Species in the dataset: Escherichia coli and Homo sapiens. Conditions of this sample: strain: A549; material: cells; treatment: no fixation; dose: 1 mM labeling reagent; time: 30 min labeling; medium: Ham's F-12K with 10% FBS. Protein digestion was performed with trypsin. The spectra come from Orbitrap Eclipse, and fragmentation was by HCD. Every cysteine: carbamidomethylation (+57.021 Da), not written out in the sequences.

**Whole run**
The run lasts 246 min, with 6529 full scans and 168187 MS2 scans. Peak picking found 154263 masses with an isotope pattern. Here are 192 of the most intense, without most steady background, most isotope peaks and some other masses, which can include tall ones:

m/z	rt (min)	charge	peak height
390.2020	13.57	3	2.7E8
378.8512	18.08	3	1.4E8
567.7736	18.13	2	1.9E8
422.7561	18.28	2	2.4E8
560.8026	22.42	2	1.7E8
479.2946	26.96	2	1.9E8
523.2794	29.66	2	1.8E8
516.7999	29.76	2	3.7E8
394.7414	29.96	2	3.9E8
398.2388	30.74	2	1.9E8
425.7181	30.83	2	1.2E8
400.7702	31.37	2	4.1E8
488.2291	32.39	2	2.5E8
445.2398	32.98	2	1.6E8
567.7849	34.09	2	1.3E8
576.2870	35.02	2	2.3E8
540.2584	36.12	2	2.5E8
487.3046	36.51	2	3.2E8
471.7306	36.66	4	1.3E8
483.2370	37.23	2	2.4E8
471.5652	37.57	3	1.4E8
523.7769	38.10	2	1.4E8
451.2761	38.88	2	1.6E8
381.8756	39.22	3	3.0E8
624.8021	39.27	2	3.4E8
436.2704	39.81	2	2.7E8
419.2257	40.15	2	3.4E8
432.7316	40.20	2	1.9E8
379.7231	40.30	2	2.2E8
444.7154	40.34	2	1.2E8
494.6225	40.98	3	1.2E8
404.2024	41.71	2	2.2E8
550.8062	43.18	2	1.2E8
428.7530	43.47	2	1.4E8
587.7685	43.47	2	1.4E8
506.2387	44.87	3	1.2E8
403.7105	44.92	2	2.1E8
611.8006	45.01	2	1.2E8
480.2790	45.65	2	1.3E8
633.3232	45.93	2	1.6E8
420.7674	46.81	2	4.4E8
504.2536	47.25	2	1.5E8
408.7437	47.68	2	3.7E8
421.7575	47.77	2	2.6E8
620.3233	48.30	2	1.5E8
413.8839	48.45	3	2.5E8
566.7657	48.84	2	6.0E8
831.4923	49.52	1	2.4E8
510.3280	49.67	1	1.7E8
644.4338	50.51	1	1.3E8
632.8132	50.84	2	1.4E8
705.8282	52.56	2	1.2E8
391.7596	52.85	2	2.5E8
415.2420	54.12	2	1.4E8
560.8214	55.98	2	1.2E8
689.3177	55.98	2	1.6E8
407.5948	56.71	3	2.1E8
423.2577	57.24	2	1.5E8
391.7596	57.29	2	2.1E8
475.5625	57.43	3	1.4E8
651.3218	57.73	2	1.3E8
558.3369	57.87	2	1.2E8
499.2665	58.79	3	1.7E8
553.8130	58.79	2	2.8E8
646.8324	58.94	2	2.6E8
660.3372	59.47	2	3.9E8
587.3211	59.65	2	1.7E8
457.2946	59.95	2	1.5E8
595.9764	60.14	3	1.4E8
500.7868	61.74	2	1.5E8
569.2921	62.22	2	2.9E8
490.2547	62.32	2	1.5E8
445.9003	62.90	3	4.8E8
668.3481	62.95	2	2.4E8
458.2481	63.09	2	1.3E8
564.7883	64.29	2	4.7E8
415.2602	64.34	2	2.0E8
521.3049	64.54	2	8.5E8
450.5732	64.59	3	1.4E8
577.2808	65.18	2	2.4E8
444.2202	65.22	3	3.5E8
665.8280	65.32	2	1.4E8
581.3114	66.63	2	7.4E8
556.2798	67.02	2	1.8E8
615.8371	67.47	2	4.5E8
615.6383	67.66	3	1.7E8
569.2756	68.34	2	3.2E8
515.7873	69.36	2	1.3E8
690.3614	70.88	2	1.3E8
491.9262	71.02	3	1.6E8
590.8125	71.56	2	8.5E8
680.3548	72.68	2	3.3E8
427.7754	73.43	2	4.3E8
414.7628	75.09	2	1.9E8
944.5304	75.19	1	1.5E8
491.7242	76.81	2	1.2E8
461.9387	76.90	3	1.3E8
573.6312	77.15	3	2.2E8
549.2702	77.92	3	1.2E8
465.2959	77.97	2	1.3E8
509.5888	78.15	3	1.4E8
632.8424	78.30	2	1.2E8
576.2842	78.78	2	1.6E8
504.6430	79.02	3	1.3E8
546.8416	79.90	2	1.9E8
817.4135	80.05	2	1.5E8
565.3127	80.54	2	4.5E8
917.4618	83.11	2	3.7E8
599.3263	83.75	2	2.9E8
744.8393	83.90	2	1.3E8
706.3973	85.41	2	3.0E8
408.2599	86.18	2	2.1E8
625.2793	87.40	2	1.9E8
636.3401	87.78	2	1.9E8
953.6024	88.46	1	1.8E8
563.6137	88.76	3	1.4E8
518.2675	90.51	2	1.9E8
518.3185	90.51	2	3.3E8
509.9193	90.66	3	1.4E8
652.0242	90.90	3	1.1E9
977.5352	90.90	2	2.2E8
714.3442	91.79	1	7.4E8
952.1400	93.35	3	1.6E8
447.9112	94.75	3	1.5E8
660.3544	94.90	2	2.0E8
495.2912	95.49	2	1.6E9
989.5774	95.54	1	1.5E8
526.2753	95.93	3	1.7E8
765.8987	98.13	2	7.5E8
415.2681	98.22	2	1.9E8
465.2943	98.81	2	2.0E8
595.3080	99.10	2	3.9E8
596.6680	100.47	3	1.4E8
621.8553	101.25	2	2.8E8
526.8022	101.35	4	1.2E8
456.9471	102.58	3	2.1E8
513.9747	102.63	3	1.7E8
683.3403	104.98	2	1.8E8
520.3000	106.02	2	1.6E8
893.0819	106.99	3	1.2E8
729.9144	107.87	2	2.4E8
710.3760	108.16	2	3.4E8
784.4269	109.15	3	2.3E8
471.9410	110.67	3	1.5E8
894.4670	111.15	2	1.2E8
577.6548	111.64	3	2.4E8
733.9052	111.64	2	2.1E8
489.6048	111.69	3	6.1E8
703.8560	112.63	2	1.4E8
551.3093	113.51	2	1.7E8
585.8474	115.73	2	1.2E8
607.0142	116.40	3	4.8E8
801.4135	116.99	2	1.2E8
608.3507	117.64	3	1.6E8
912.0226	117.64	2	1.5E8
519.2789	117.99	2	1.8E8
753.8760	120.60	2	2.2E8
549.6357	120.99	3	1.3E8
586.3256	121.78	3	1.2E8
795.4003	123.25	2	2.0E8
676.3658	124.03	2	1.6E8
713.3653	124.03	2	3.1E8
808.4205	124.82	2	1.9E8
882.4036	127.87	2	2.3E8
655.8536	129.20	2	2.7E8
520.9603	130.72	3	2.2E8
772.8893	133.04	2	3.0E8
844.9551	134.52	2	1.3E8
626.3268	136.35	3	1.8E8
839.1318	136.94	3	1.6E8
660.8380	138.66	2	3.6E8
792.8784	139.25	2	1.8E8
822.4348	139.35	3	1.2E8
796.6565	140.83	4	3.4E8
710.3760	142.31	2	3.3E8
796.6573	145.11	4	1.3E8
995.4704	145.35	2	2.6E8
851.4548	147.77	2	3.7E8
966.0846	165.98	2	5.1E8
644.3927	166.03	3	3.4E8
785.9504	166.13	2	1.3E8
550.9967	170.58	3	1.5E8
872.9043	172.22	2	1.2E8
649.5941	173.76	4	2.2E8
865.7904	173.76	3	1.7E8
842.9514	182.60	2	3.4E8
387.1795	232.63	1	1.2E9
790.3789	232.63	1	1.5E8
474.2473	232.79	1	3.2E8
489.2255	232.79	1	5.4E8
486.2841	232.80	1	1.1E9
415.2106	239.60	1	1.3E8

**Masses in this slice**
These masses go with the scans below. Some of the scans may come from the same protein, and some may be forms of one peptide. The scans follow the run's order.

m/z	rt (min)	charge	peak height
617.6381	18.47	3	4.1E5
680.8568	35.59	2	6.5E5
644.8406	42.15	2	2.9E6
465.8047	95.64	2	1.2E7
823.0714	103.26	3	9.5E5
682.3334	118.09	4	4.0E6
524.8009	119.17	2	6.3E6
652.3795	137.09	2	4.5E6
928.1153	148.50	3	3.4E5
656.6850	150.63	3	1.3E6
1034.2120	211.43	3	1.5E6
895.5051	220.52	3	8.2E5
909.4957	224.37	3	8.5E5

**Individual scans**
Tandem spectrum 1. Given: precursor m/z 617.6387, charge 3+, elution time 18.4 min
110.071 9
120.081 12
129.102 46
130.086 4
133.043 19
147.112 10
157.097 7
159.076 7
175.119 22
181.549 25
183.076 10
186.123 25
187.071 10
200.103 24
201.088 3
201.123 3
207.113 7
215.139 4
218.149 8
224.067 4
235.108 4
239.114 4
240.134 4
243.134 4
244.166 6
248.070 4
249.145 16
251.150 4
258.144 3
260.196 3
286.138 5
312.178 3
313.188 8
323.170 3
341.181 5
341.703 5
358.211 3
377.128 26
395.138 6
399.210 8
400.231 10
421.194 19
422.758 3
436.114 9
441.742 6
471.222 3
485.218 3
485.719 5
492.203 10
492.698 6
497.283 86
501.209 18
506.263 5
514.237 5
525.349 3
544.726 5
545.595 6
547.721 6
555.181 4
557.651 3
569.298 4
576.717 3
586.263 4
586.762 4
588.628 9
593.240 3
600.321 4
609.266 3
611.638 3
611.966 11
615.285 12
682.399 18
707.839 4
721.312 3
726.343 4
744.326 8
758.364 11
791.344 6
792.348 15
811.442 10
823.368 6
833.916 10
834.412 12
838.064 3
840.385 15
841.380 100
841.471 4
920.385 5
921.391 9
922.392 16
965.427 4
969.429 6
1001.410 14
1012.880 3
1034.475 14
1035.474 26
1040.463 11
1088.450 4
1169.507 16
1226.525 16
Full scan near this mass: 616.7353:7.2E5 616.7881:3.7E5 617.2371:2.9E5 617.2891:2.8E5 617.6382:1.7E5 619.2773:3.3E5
ID: SPGTRPEDEAEGKPPQR
Est. probability: 99%
Lower-ranked matches: none
Explained peaks: 175.119 y1, 400.231 y3, 497.283 y4, 249.145 y4^2+, 313.188 y5^2+, 682.399 y6, 341.703 y6^2+, 811.442 y7, 441.742 y8^2+, 506.263 y9^2+, 833.916 y15^2+, 588.628 y16^3+, 840.385 b8, 969.429 b9, 485.218 b9^2+, 1040.463 b10, 1169.507 b11, 1226.525 b12, 726.343 b14^2+, 823.368 b8-NH3, 157.097 a2, 611.638 p-H2O^3+, 611.966 p-NH3^3+, 323.170 int. PPQ, 834.412 y15^2+ isotope
Apparently also in the isolation window: FSCPETDSHR, charge 2, m/z 618.26; its peaks: 235.108 b2, 312.178 y2, 395.138 b3, 399.210 y3, 514.237 y4, 615.285 y5, 744.326 y6, 841.380 y7, 1001.410 y8

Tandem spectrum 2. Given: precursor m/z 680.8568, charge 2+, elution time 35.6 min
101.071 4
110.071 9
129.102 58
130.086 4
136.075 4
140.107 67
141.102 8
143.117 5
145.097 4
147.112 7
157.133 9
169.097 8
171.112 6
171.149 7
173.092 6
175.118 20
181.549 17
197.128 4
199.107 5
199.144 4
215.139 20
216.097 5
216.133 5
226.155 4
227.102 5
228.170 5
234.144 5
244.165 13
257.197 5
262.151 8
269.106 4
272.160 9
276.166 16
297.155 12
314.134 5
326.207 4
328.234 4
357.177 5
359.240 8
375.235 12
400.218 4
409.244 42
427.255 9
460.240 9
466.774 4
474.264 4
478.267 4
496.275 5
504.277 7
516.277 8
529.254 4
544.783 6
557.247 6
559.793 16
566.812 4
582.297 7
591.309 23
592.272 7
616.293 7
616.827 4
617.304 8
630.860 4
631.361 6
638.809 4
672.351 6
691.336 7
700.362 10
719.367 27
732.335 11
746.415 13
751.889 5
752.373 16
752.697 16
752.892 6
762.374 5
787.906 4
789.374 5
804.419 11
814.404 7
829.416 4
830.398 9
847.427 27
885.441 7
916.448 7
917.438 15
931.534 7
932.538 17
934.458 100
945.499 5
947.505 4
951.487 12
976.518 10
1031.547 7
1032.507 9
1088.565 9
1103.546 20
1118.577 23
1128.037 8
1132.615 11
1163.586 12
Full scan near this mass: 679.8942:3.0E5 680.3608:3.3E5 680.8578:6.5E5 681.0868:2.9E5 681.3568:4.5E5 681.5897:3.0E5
ID: EIK[Propionyl]SQQSEVTR
Est. probability: 90%
Lower-ranked matches: none
Explained peaks: 175.118 y1, 276.166 y2, 375.235 y3, 504.277 y4, 591.309 y5, 719.367 y6, 847.427 y7, 934.458 y8, 1118.577 y9, 559.793 y9^2+, 427.255 b3, 829.416 y7-H2O, 830.398 y7-NH3, 916.448 y8-H2O, 917.438 y8-NH3, 409.244 b3-H2O, 496.275 b4-H2O, 215.139 a2, 400.218 int. K[Propionyl]SQ, 101.071 imm Q

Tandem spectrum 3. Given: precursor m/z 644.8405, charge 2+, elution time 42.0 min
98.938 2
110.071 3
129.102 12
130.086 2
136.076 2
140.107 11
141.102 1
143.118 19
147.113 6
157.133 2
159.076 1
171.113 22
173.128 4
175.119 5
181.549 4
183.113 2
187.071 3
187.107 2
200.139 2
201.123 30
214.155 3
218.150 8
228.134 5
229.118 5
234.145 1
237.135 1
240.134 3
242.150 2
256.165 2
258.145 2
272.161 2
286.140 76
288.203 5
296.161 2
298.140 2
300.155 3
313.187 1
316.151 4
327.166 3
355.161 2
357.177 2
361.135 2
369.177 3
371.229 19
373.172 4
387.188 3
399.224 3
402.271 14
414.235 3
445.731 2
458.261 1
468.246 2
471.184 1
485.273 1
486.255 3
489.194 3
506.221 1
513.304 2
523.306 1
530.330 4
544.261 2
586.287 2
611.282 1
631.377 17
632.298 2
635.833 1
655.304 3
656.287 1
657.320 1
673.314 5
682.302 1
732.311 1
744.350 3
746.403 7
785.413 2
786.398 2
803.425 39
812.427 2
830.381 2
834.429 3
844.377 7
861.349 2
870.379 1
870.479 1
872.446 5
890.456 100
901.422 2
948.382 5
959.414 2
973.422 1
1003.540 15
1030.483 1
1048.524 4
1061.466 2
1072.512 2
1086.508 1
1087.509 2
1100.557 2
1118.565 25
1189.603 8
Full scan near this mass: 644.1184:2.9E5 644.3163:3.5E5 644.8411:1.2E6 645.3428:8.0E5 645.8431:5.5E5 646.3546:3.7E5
ID: VADISGDTQK[Propionyl]AK
Est. probability: 90%
Lower-ranked matches: none
Explained peaks: 147.113 y1, 218.150 y2, 402.271 y3, 530.330 y4, 631.377 y5, 746.403 y6, 803.425 y7, 890.456 y8, 445.731 y8^2+, 1003.540 y9, 1118.565 y10, 1189.603 y11, 171.113 b2, 286.140 b3, 399.224 b4, 486.255 b5, 129.102 y1-H2O, 130.086 y1-NH3, 200.139 y2-H2O, 201.123 y2-NH3, 513.304 y4-NH3, 785.413 y7-H2O, 786.398 y7-NH3, 872.446 y8-H2O, 1100.557 y10-H2O, 468.246 b5-H2O, 870.379 b9-NH3, 143.118 a2, 258.145 a3, 371.229 a4, 458.261 a5, 635.833 p-H2O^2+, 159.076 int. AD-CO, 187.071 int. AD, 229.118 int. DI, 256.165 int. K[Propionyl]A, 298.140 int. DIS-H2O, 300.155 int. ADI, 313.187 int. QK[Propionyl], 316.151 int. DIS, 361.135 int. SGDT, 373.172 int. DISG, 387.188 int. ADIS, 414.235 int. TQK[Propionyl], 485.273 int. TQK[Propionyl]A

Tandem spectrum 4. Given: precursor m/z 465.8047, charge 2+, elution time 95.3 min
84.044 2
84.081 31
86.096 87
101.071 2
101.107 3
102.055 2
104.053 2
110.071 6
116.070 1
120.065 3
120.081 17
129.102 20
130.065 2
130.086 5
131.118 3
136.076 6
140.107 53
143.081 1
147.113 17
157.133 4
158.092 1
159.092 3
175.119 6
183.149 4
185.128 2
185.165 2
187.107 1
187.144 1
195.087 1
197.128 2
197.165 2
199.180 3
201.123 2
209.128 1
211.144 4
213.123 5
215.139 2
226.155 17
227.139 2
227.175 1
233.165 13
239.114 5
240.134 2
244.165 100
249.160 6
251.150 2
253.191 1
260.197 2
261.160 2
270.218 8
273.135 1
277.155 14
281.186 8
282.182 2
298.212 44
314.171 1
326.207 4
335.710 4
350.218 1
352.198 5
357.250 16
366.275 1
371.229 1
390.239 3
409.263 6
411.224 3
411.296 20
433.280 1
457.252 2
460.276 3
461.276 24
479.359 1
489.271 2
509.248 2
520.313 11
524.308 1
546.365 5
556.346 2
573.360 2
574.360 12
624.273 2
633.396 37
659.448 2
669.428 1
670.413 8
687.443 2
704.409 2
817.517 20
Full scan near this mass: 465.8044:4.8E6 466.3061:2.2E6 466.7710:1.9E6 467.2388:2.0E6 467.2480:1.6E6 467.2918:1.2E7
ID: LK[Propionyl]LYLPK
Est. probability: 90%
Lower-ranked matches: none
Explained peaks: 147.113 y1, 244.165 y2, 357.250 y3, 520.313 y4, 633.396 y5, 817.517 y6, 409.263 y6^2+, 298.212 b2, 411.296 b3, 574.360 b4, 687.443 b5, 129.102 y1-H2O, 130.086 y1-NH3, 226.155 y2-H2O, 227.139 y2-NH3, 281.186 b2-NH3, 556.346 b4-H2O, 669.428 b5-H2O, 670.413 b5-NH3, 335.710 b5-NH3^2+, 270.218 a2, 546.365 a4, 659.448 a5, 183.149 int. LP-CO, 211.144 int. LP, 249.160 int. LY-CO, 277.155 int. LY, 390.239 int. LYL, 461.276 int. K[Propionyl]LY, 84.081 imm K-NH3, 86.096 imm L/I, 101.107 imm K, 136.076 imm Y

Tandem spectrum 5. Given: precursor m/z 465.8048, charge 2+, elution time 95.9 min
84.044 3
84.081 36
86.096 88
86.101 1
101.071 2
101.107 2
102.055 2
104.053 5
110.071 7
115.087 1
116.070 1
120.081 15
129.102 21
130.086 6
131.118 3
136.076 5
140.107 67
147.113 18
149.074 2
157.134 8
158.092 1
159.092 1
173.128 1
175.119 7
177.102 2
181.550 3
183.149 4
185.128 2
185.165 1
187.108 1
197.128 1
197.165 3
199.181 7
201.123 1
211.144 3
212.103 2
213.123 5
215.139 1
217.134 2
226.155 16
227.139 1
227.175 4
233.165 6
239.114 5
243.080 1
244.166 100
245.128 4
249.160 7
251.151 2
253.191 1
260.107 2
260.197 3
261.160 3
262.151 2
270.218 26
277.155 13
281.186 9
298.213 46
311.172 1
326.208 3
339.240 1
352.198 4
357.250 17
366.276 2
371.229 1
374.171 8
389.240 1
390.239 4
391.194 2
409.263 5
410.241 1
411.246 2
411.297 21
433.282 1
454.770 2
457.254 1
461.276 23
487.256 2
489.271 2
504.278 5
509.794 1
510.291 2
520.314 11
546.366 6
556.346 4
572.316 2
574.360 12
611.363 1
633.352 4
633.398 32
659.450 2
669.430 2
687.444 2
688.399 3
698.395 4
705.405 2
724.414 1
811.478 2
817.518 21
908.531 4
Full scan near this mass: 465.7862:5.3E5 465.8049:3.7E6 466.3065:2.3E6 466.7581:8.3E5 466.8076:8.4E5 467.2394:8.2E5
Same precursor as scan 4. Recurring here: that scan's b5, y1, y2, y3, y4, y5, y6 and y6^2+.
ID: LK[Propionyl]LYLPK
Est. probability: 90%
Lower-ranked matches: none
Explained peaks: 147.113 y1, 244.166 y2, 357.250 y3, 520.314 y4, 633.398 y5, 817.518 y6, 409.263 y6^2+, 298.213 b2, 411.297 b3, 574.360 b4, 687.444 b5, 129.102 y1-H2O, 130.086 y1-NH3, 226.155 y2-H2O, 227.139 y2-NH3, 339.240 y3-H2O, 281.186 b2-NH3, 556.346 b4-H2O, 669.430 b5-H2O, 270.218 a2, 546.366 a4, 659.450 a5, 183.149 int. LP-CO, 211.144 int. LP, 249.160 int. LY-CO, 277.155 int. LY, 390.239 int. LYL, 461.276 int. K[Propionyl]LY, 84.081 imm K-NH3, 86.096 imm L/I, 101.107 imm K, 136.076 imm Y

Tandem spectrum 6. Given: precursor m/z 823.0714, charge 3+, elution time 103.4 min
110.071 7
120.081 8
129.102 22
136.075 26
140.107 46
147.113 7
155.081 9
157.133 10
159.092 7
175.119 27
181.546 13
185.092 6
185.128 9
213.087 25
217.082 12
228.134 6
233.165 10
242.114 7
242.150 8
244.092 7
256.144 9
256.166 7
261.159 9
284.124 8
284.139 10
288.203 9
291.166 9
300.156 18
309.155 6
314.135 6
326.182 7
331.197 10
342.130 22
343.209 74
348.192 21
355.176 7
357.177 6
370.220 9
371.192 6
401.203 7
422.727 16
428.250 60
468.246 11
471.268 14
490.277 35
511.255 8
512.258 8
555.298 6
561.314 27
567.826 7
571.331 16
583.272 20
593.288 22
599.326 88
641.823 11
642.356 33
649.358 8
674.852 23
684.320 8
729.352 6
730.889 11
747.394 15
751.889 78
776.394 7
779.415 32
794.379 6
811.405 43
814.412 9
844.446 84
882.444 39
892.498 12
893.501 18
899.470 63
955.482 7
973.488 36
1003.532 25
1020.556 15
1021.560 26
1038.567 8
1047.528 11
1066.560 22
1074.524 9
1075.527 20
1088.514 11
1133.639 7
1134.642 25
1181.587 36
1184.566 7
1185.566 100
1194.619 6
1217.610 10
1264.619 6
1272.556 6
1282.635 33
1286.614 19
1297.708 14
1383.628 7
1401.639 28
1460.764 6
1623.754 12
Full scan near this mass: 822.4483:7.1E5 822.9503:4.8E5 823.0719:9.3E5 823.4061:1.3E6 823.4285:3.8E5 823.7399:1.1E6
ID: RAAATQPDAK[Propionyl]DTPDEPWAFPAR
Est. probability: 90%
Lower-ranked matches: none
Explained peaks: 175.119 y1, 343.209 y3, 490.277 y4, 561.314 y5, 747.394 y6, 844.446 y7, 422.727 y7^2+, 973.488 y8, 1088.514 y9, 1185.566 y10, 593.288 y10^2+, 1286.614 y11, 1401.639 y12, 370.220 b4, 471.268 b5, 599.326 b6, 811.405 b8, 882.444 b9, 1066.560 b10, 1181.587 b11, 1282.635 b12, 641.823 b12^2+, 1623.754 b15, 326.182 y3-NH3, 955.482 y8-H2O, 1383.628 y12-H2O, 794.379 b8-NH3, 1264.619 b12-H2O, 571.331 a6, 1038.567 a10, 185.092 int. PD-CO, 213.087 int. PD, 217.082 int. DT, 256.144 int. PW-CO, 256.166 int. AK[Propionyl], 284.124 int. PDA, 284.139 int. PW, 300.156 int. K[Propionyl]D, 314.135 int. DTP, 342.130 int. PDE, 355.176 int. PWA, 371.192 int. DAK[Propionyl], 401.203 int. K[Propionyl]DT, 468.246 int. PDAK[Propionyl], 583.272 int. PDAK[Propionyl]D, 684.320 int. PDAK[Propionyl]DT, 120.081 imm F, 159.092 imm W

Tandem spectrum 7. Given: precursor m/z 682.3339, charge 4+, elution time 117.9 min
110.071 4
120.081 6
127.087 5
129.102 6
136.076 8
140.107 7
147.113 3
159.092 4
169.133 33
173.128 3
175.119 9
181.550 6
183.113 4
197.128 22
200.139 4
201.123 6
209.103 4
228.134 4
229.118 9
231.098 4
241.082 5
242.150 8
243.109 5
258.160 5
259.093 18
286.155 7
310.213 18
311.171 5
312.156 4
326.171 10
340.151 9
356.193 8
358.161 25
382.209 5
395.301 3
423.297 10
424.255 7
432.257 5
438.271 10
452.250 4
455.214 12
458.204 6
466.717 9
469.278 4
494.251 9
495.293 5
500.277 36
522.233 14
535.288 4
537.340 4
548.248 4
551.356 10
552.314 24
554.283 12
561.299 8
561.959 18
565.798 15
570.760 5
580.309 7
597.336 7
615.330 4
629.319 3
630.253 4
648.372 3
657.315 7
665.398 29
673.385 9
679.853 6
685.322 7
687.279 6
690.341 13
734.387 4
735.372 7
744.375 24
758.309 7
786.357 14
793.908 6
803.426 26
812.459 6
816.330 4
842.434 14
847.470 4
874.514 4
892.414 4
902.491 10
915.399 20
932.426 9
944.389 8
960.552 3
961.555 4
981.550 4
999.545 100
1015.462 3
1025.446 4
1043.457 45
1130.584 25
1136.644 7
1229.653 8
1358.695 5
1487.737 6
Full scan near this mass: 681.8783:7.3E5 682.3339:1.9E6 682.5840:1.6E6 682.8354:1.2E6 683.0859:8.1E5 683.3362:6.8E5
ID: VWAHYEEQPVEEVMPVLEEKER
Est. probability: 99%
Lower-ranked matches: none
Explained peaks: 175.119 y1, 432.257 y3, 561.299 y4, 690.341 y5, 803.426 y6, 902.491 y7, 999.545 y8, 500.277 y8^2+, 1130.584 y9, 565.798 y9^2+, 1229.653 y10, 615.330 y10^2+, 1358.695 y11, 679.853 y11^2+, 1487.737 y12, 744.375 y12^2+, 793.908 y13^2+, 842.434 y14^2+, 561.959 y14^3+, 286.155 b2, 494.251 b4, 657.315 b5, 786.357 b6, 915.399 b7, 458.204 b7^2+, 1043.457 b8, 522.233 b8^2+, 570.760 b9^2+, 735.372 y12-H2O^2+, 1025.446 b8-H2O, 258.160 a2, 629.319 a5, 1015.462 a8, 169.133 int. PV-CO, 197.128 int. PV, 201.123 int. VE-CO, 209.103 int. AH, 229.118 int. VE, 231.098 int. EE-CO, 241.082 int. EE-H2O, 259.093 int. EE, 310.213 int. PVL, 326.171 int. PVE, 340.151 int. VEE-H2O, 358.161 int. VEE, 455.214 int. PVEE, 554.283 int. PVEEV, 685.322 int. PVEEVM, 110.071 imm H, 136.076 imm Y, 159.092 imm W

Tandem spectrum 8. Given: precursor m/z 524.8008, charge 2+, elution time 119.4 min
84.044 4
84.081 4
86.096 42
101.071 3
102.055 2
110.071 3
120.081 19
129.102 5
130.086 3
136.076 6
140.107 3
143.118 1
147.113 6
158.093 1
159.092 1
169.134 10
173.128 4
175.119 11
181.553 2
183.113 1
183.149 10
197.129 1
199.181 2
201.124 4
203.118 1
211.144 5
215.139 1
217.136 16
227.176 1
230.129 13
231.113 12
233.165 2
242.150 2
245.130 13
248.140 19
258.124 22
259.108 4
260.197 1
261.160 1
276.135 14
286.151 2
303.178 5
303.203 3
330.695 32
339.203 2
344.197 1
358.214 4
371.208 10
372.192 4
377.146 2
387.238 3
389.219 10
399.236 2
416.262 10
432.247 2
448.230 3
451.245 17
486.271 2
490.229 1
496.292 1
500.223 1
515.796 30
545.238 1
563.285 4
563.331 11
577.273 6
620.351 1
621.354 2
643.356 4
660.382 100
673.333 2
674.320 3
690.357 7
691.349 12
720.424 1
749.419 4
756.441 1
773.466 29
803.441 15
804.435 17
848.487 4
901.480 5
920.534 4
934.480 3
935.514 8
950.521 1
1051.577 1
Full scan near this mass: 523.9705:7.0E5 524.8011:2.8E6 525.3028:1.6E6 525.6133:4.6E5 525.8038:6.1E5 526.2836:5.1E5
ID: QFLPFLQR
Est. probability: 99%
Lower-ranked matches: none
Explained peaks: 175.119 y1, 303.178 y2, 416.262 y3, 563.331 y4, 660.382 y5, 330.695 y5^2+, 773.466 y6, 387.238 y6^2+, 920.534 y7, 276.135 b2, 389.219 b3, 486.271 b4, 158.093 y1-NH3, 286.151 y2-NH3, 399.236 y3-NH3, 643.356 y5-NH3, 756.441 y6-NH3, 258.124 b2-H2O, 259.108 b2-NH3, 371.208 b3-H2O, 372.192 b3-NH3, 101.071 a1, 248.140 a2, 515.796 p-H2O^2+, 183.149 int. LP-CO, 211.144 int. LP, 217.136 int. PF-CO, 233.165 int. FL-CO, 242.150 int. LQ, 245.130 int. PF, 261.160 int. FL, 358.214 int. FLP, 84.044 imm Q-NH3, 86.096 imm L/I, 120.081 imm F

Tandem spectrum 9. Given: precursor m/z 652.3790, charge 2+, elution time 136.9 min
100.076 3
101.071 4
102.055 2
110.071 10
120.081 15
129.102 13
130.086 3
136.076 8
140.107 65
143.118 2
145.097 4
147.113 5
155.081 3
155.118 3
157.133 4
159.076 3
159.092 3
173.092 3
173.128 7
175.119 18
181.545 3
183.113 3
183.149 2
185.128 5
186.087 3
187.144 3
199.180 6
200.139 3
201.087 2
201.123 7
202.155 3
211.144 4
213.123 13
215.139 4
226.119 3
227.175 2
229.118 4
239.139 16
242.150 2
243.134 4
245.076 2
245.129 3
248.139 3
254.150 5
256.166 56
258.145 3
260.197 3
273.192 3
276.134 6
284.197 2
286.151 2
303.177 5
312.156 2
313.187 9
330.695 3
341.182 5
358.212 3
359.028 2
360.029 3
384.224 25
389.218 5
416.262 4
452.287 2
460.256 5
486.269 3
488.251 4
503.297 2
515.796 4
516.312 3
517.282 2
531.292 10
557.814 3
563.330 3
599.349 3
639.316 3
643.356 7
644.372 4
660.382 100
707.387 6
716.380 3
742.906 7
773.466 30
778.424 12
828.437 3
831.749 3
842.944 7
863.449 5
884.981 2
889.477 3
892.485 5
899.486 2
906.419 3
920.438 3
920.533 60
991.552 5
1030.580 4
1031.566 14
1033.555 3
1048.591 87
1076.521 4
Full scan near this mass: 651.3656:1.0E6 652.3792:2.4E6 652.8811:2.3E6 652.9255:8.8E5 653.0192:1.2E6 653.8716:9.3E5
Against scan 8, this peptide measures about 255.16 Da heavier. The peaks in common include that scan's y1, y2, y3, y4, y5, y5^2+, y6 and y7. Shifted by that mass: scan 8's b2 to 531.292 (b4 here), b3 to 644.372 (b5 here).
ID: AK[Propionyl]QFLPFLQR
Est. probability: 90%
Lower-ranked matches: none
Explained peaks: 175.119 y1, 303.177 y2, 416.262 y3, 563.330 y4, 660.382 y5, 330.695 y5^2+, 773.466 y6, 920.533 y7, 1048.591 y8, 256.166 b2, 384.224 b3, 531.292 b4, 644.372 b5, 286.151 y2-NH3, 643.356 y5-NH3, 1031.566 y8-NH3, 239.139 b2-NH3, 503.297 a4, 183.149 int. LP-CO, 211.144 int. LP, 242.150 int. LQ, 245.129 int. PF, 248.139 int. QF-CO, 276.134 int. QF, 313.187 int. K[Propionyl]Q, 358.212 int. FLP, 389.218 int. QFL, 460.256 int. K[Propionyl]QF, 486.269 int. QFLP, 101.071 imm Q, 120.081 imm F

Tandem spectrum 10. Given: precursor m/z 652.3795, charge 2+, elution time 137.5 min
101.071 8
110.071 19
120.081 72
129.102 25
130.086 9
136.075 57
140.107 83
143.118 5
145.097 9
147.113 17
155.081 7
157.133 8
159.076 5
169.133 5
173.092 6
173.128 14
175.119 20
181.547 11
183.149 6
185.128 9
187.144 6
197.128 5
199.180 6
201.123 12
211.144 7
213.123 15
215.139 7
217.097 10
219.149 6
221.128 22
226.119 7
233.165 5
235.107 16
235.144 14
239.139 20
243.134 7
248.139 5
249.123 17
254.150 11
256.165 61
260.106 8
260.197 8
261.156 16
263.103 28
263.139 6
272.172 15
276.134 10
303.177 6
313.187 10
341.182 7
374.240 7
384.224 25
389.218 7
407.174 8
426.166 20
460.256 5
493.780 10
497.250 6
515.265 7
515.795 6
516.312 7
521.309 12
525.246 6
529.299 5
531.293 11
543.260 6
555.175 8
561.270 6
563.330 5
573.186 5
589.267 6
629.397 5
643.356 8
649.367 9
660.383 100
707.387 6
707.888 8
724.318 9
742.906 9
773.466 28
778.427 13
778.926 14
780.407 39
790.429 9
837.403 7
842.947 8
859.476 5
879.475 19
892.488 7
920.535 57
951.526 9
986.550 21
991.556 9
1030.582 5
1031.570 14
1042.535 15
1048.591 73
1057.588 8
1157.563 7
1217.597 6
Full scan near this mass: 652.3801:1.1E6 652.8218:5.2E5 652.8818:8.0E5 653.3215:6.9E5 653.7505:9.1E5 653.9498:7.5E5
Same precursor as scan 9. The peaks in common include scan 9's b4, y1, y2, y4, y5, y6, y7 and y8.
ID: AK[Propionyl]QFLPFLQR
Est. probability: 90%
Lower-ranked matches: none
Explained peaks: 175.119 y1, 303.177 y2, 563.330 y4, 660.383 y5, 773.466 y6, 920.535 y7, 1048.591 y8, 256.165 b2, 384.224 b3, 531.293 b4, 643.356 y5-NH3, 1031.570 y8-NH3, 239.139 b2-NH3, 389.218 int. QFL, 460.256 int. K[Propionyl]QF, 101.071 imm Q, 120.081 imm F

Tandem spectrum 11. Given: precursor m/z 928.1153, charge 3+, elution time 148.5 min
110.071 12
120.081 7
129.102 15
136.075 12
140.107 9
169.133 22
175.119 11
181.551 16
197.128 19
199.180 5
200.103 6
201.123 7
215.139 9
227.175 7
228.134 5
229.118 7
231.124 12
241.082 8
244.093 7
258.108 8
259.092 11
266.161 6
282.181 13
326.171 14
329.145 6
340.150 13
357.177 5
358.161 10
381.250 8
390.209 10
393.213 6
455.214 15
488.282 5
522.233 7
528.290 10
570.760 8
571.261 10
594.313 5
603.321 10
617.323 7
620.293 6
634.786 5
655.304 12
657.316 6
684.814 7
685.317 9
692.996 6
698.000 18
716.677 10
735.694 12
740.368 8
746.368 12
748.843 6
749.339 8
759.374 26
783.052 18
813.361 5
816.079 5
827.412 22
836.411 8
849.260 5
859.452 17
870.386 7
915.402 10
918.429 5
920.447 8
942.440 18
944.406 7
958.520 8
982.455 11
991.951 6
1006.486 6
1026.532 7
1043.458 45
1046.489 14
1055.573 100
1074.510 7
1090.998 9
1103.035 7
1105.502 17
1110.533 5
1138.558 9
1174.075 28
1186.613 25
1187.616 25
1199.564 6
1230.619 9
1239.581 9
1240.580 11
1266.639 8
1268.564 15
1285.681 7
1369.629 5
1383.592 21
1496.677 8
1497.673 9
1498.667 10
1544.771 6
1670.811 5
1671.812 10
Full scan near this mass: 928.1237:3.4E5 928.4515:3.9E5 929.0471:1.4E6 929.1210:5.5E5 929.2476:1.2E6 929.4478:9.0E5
Against scan 7, the neutral mass is about 56.02 Da heavier. Shared peaks include scan 7's b5, b7, b8, b8^2+, b9^2+ and y1. Moved by the same mass: scan 7's y3 to 488.282, y4 to 617.323, y5 to 746.368, y6 to 859.452, y7 to 958.520.
ID: VWAHYEEQPVEEVMPVLEEK[Propionyl]ER
Est. probability: 90%
Lower-ranked matches: none
Explained peaks: 175.119 y1, 488.282 y3, 617.323 y4, 746.368 y5, 859.452 y6, 958.520 y7, 1055.573 y8, 528.290 y8^2+, 1186.613 y9, 1285.681 y10, 657.316 b5, 915.402 b7, 1043.458 b8, 522.233 b8^2+, 570.760 b9^2+, 1239.581 b10, 620.293 b10^2+, 684.814 b11^2+, 1497.673 b12, 749.339 b12^2+, 1240.580 y20-NH3^2+, 1074.510 b18-H2O^2+, 326.171 int. PVE, 340.150 int. VEE-H2O, 358.161 int. VEE, 455.214 int. PVEE, 110.071 imm H, 136.075 imm Y, 571.261 b9^2+ isotope, 685.317 b11^2+ isotope, 1187.616 y9 isotope, 1498.667 b12 isotope

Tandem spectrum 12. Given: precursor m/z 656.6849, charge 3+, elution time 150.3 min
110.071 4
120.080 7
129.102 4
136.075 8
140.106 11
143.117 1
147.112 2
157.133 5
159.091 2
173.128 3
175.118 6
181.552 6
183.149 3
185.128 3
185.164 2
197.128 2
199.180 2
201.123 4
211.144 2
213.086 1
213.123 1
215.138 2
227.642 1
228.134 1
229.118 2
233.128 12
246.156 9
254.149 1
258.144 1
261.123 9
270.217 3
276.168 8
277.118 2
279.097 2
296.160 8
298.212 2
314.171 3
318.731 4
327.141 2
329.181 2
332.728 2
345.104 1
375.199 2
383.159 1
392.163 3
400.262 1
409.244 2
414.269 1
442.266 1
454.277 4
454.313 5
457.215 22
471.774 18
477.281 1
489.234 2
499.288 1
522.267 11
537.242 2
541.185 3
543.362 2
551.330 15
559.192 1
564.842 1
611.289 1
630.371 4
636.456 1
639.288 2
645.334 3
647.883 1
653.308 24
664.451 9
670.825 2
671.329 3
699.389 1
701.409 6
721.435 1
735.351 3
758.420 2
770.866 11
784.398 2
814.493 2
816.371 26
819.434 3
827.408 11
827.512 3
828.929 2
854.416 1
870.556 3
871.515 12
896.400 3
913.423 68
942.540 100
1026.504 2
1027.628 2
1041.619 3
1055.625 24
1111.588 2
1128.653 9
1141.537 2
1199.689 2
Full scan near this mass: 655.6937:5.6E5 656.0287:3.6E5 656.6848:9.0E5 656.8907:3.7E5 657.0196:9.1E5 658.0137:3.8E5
ID: K[Propionyl]LRPLYDIPYMFEAR
Est. probability: 85%
Lower-ranked matches: none
Explained peaks: 175.118 y1, 246.156 y2, 375.199 y3, 522.267 y4, 653.308 y5, 816.371 y6, 913.423 y7, 457.215 y7^2+, 1026.504 y8, 1141.537 y9, 298.212 b2, 454.313 b3, 664.451 b5, 332.728 b5^2+, 827.512 b6, 942.540 b7, 471.774 b7^2+, 1055.625 b8, 896.400 y7-NH3, 827.408 y13-NH3^2+, 157.133 a1, 270.217 a2, 636.456 a5, 1027.628 a8, 183.149 int. PL-CO, 201.123 int. DI-CO, 211.144 int. PL, 229.118 int. DI, 233.128 int. PY-CO, 261.123 int. PY, 277.118 int. FE, 279.097 int. YD, 392.163 int. PYM, 489.234 int. PLYD, 120.080 imm F, 136.075 imm Y

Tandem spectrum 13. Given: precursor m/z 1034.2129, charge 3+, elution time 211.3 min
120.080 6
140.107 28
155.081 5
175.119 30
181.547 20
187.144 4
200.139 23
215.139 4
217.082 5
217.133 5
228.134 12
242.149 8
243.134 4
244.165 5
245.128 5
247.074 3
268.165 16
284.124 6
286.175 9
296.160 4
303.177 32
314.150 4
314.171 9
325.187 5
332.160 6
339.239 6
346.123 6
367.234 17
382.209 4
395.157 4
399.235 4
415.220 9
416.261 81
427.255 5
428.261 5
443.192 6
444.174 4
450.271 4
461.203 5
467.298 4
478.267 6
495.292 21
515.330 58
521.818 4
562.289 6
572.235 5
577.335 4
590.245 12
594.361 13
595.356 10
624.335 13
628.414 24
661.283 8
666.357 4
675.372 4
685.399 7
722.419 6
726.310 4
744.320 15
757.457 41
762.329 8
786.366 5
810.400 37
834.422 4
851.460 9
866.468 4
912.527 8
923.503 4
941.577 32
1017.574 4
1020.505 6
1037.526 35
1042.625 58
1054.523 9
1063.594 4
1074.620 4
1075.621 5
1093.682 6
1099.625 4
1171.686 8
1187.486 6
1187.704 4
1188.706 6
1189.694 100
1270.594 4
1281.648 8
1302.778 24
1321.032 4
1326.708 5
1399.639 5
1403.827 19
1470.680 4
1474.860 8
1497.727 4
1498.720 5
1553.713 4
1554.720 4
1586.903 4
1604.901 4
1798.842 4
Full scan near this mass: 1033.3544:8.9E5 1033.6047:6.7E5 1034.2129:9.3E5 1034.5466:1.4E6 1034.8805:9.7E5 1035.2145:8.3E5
ID: NLPGLVQEGEPFSEEATLFTK[Propionyl]ELVLQR
Est. probability: 90%
Lower-ranked matches: none
Explained peaks: 175.119 y1, 303.177 y2, 416.261 y3, 515.330 y4, 628.414 y5, 757.457 y6, 941.577 y7, 1042.625 y8, 521.818 y8^2+, 1189.694 y9, 595.356 y9^2+, 1302.778 y10, 1403.827 y11, 1474.860 y12, 228.134 b2, 325.187 b3, 382.209 b4, 495.292 b5, 594.361 b6, 722.419 b7, 851.460 b8, 1037.526 b10, 1281.648 b12, 1497.727 b14, 1798.842 b17, 399.235 y3-NH3, 1171.686 y9-H2O, 478.267 b5-NH3, 577.335 b6-NH3, 1020.505 b10-NH3, 200.139 a2, 467.298 a5, 155.081 int. PG, 187.144 int. TL-CO, 215.139 int. TL, 217.082 int. SE, 217.133 int. PF-CO, 242.149 int. LQ, 243.134 int. EL, 245.128 int. PF, 268.165 int. LPG, 284.124 int. GEP, 286.175 int. TK[Propionyl], 296.160 int. K[Propionyl]E-H2O, 314.150 int. PFS-H2O, 314.171 int. K[Propionyl]E, 332.160 int. PFS, 346.123 int. SEE, 367.234 int. PGLV, 415.220 int. TK[Propionyl]E, 427.255 int. K[Propionyl]EL, 444.174 int. QEGE, 461.203 int. EPFS, 562.289 int. FTK[Propionyl]E, 590.245 int. PFSEE, 624.335 int. PGLVQE, 661.283 int. PFSEEA, 120.080 imm F, 1498.720 b14 isotope

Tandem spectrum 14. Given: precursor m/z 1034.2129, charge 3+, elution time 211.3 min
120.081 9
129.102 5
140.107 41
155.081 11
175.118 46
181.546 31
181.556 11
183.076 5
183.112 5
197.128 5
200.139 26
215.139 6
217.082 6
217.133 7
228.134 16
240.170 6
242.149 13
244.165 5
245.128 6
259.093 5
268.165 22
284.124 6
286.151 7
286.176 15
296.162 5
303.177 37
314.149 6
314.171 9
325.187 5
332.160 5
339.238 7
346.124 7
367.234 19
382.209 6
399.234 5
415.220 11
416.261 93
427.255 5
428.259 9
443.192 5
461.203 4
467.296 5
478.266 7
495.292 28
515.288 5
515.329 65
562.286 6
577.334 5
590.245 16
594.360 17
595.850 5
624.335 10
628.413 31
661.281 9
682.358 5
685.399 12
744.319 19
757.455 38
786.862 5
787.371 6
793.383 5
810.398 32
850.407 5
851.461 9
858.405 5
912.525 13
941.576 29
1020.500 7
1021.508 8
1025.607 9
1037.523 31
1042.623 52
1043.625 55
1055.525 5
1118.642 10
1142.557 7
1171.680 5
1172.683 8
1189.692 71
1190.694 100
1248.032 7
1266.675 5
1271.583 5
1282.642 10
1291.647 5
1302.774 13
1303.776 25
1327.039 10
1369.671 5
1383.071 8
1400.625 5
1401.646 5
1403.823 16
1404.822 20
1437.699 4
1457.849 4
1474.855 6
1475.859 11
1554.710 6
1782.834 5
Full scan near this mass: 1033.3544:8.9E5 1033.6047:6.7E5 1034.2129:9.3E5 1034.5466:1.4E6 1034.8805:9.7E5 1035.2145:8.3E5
Same precursor as scan 13 and at about the same time. Shared peaks include scan 13's y5, y6, y7, y8, y9, y10, y11 and y12.
ID: NLPGLVQEGEPFSEEATLFTK[Propionyl]ELVLQR
Est. probability: 90%
Lower-ranked matches: none
Explained peaks: 175.118 y1, 303.177 y2, 416.261 y3, 515.329 y4, 628.413 y5, 757.455 y6, 941.576 y7, 1042.623 y8, 1189.692 y9, 1302.774 y10, 1403.823 y11, 1474.855 y12, 228.134 b2, 325.187 b3, 382.209 b4, 495.292 b5, 594.360 b6, 851.461 b8, 1037.523 b10, 286.151 y2-NH3, 399.234 y3-NH3, 1171.680 y9-H2O, 478.266 b5-NH3, 577.334 b6-NH3, 1020.500 b10-NH3, 200.139 a2, 467.296 a5, 155.081 int. PG, 197.128 int. TL-H2O, 215.139 int. TL, 217.082 int. SE, 217.133 int. PF-CO, 242.149 int. LQ, 245.128 int. PF, 259.093 int. EE, 268.165 int. LPG, 284.124 int. GEP, 286.176 int. TK[Propionyl], 296.162 int. K[Propionyl]E-H2O, 314.149 int. PFS-H2O, 314.171 int. K[Propionyl]E, 332.160 int. PFS, 346.124 int. SEE, 367.234 int. PGLV, 415.220 int. TK[Propionyl]E, 427.255 int. K[Propionyl]EL, 461.203 int. EPFS, 562.286 int. FTK[Propionyl]E, 590.245 int. PFSEE, 624.335 int. PGLVQE, 661.281 int. PFSEEA, 120.081 imm F, 1021.508 b10-NH3 isotope, 1043.625 y8 isotope, 1190.694 y9 isotope, 1404.822 y11 isotope, 1475.859 y12 isotope

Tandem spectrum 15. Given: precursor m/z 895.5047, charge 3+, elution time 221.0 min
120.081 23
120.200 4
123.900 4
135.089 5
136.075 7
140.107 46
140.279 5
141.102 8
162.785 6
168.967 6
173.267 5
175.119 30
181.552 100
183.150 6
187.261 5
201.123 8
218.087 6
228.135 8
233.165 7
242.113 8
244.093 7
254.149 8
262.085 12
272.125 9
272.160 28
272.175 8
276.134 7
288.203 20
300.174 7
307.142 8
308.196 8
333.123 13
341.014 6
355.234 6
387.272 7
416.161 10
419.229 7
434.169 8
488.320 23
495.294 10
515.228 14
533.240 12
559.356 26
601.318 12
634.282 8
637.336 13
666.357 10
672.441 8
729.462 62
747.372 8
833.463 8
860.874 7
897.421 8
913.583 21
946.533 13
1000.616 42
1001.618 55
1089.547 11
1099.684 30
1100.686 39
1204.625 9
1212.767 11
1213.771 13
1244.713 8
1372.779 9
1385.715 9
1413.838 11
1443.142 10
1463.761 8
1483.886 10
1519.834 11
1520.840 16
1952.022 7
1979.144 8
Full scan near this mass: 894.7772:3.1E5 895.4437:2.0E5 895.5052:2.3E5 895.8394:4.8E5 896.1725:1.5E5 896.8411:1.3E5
ID: TCATVTIGGINIAEALVSK[Propionyl]GLATVIR
Est. probability: 90%
Lower-ranked matches: none
Explained peaks: 175.119 y1, 288.203 y2, 387.272 y3, 488.320 y4, 559.356 y5, 672.441 y6, 729.462 y7, 913.583 y8, 1000.616 y9, 1099.684 y10, 1212.767 y11, 1483.886 y14, 262.085 b2, 333.123 b3, 434.169 b4, 533.240 b5, 634.282 b6, 747.372 b7, 416.161 b4-H2O, 515.228 b5-H2O, 228.135 int. IGG, 254.149 int. ATV-H2O, 272.125 int. AEA, 272.160 int. ATV, 355.234 int. K[Propionyl]GL, 1100.686 y10 isotope, 1213.771 y11 isotope

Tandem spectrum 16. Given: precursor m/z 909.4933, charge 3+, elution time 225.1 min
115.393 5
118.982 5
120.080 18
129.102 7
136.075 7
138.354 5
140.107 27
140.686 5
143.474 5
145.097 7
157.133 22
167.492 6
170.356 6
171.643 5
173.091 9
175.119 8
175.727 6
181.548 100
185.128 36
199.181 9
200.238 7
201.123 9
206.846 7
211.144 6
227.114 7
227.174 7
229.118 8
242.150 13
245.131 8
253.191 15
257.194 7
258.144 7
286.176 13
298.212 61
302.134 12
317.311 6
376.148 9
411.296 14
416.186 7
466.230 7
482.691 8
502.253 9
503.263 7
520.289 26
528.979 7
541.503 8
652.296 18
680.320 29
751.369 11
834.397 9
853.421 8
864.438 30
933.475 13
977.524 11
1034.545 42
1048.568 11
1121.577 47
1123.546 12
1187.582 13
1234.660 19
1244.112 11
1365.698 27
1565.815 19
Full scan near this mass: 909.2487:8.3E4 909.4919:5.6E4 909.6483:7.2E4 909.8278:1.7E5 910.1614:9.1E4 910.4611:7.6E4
ID: ALLLPDYYLVTVMLSGIK[Propionyl]CPTFR
Est. probability: 90%
Lower-ranked matches: none
Explained peaks: 175.119 y1, 520.289 y4, 680.320 y5, 864.438 y6, 977.524 y7, 1034.545 y8, 1121.577 y9, 1234.660 y10, 1365.698 y11, 1565.815 y13, 185.128 b2, 298.212 b3, 411.296 b4, 503.263 y4-NH3, 157.133 a2, 199.181 int. LL-CO, 201.123 int. VT, 211.144 int. LP, 227.174 int. LL, 245.131 int. ML, 258.144 int. LSG, 376.148 int. PDY, 652.296 int. PDYYL, 751.369 int. PDYYLV, 120.080 imm F, 136.075 imm Y

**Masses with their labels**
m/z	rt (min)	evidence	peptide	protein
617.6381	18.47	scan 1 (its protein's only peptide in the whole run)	SPGTRPEDEAEGKPPQR	SLC6A6 (rests on one peptide)
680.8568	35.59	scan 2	EIK[Propionyl]SQQSEVTR	SH3BGRL3
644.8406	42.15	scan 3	VADISGDTQK[Propionyl]AK	SND1
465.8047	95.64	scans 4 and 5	LK[Propionyl]LYLPK	SND1
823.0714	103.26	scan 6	RAAATQPDAK[Propionyl]DTPDEPWAFPAR	SND1
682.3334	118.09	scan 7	VWAHYEEQPVEEVMPVLEEKER	SND1
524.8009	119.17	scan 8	QFLPFLQR	SND1
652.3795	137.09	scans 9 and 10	AK[Propionyl]QFLPFLQR	SND1
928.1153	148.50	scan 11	VWAHYEEQPVEEVMPVLEEK[Propionyl]ER	SND1
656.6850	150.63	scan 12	K[Propionyl]LRPLYDIPYMFEAR	SND1
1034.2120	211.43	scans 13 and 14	NLPGLVQEGEPFSEEATLFTK[Propionyl]ELVLQR	SND1
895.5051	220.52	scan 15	TCATVTIGGINIAEALVSK[Propionyl]GLATVIR	SND1
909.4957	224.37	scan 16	ALLLPDYYLVTVMLSGIK[Propionyl]CPTFR	SND1

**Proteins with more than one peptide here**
- Scans 3, 4, 5, 6, 7, 8, 9, 10, 11, 12, 13, 14, 15 and 16: 10 peptides of Staphylococcal nuclease domain-containing protein 1 (SND1, Q7KZF4). These scans cover residues 62-83, 210-232, 389-403, 439-464, 504-523, 540-546, 566-592 and 657-678 of its 910 residues.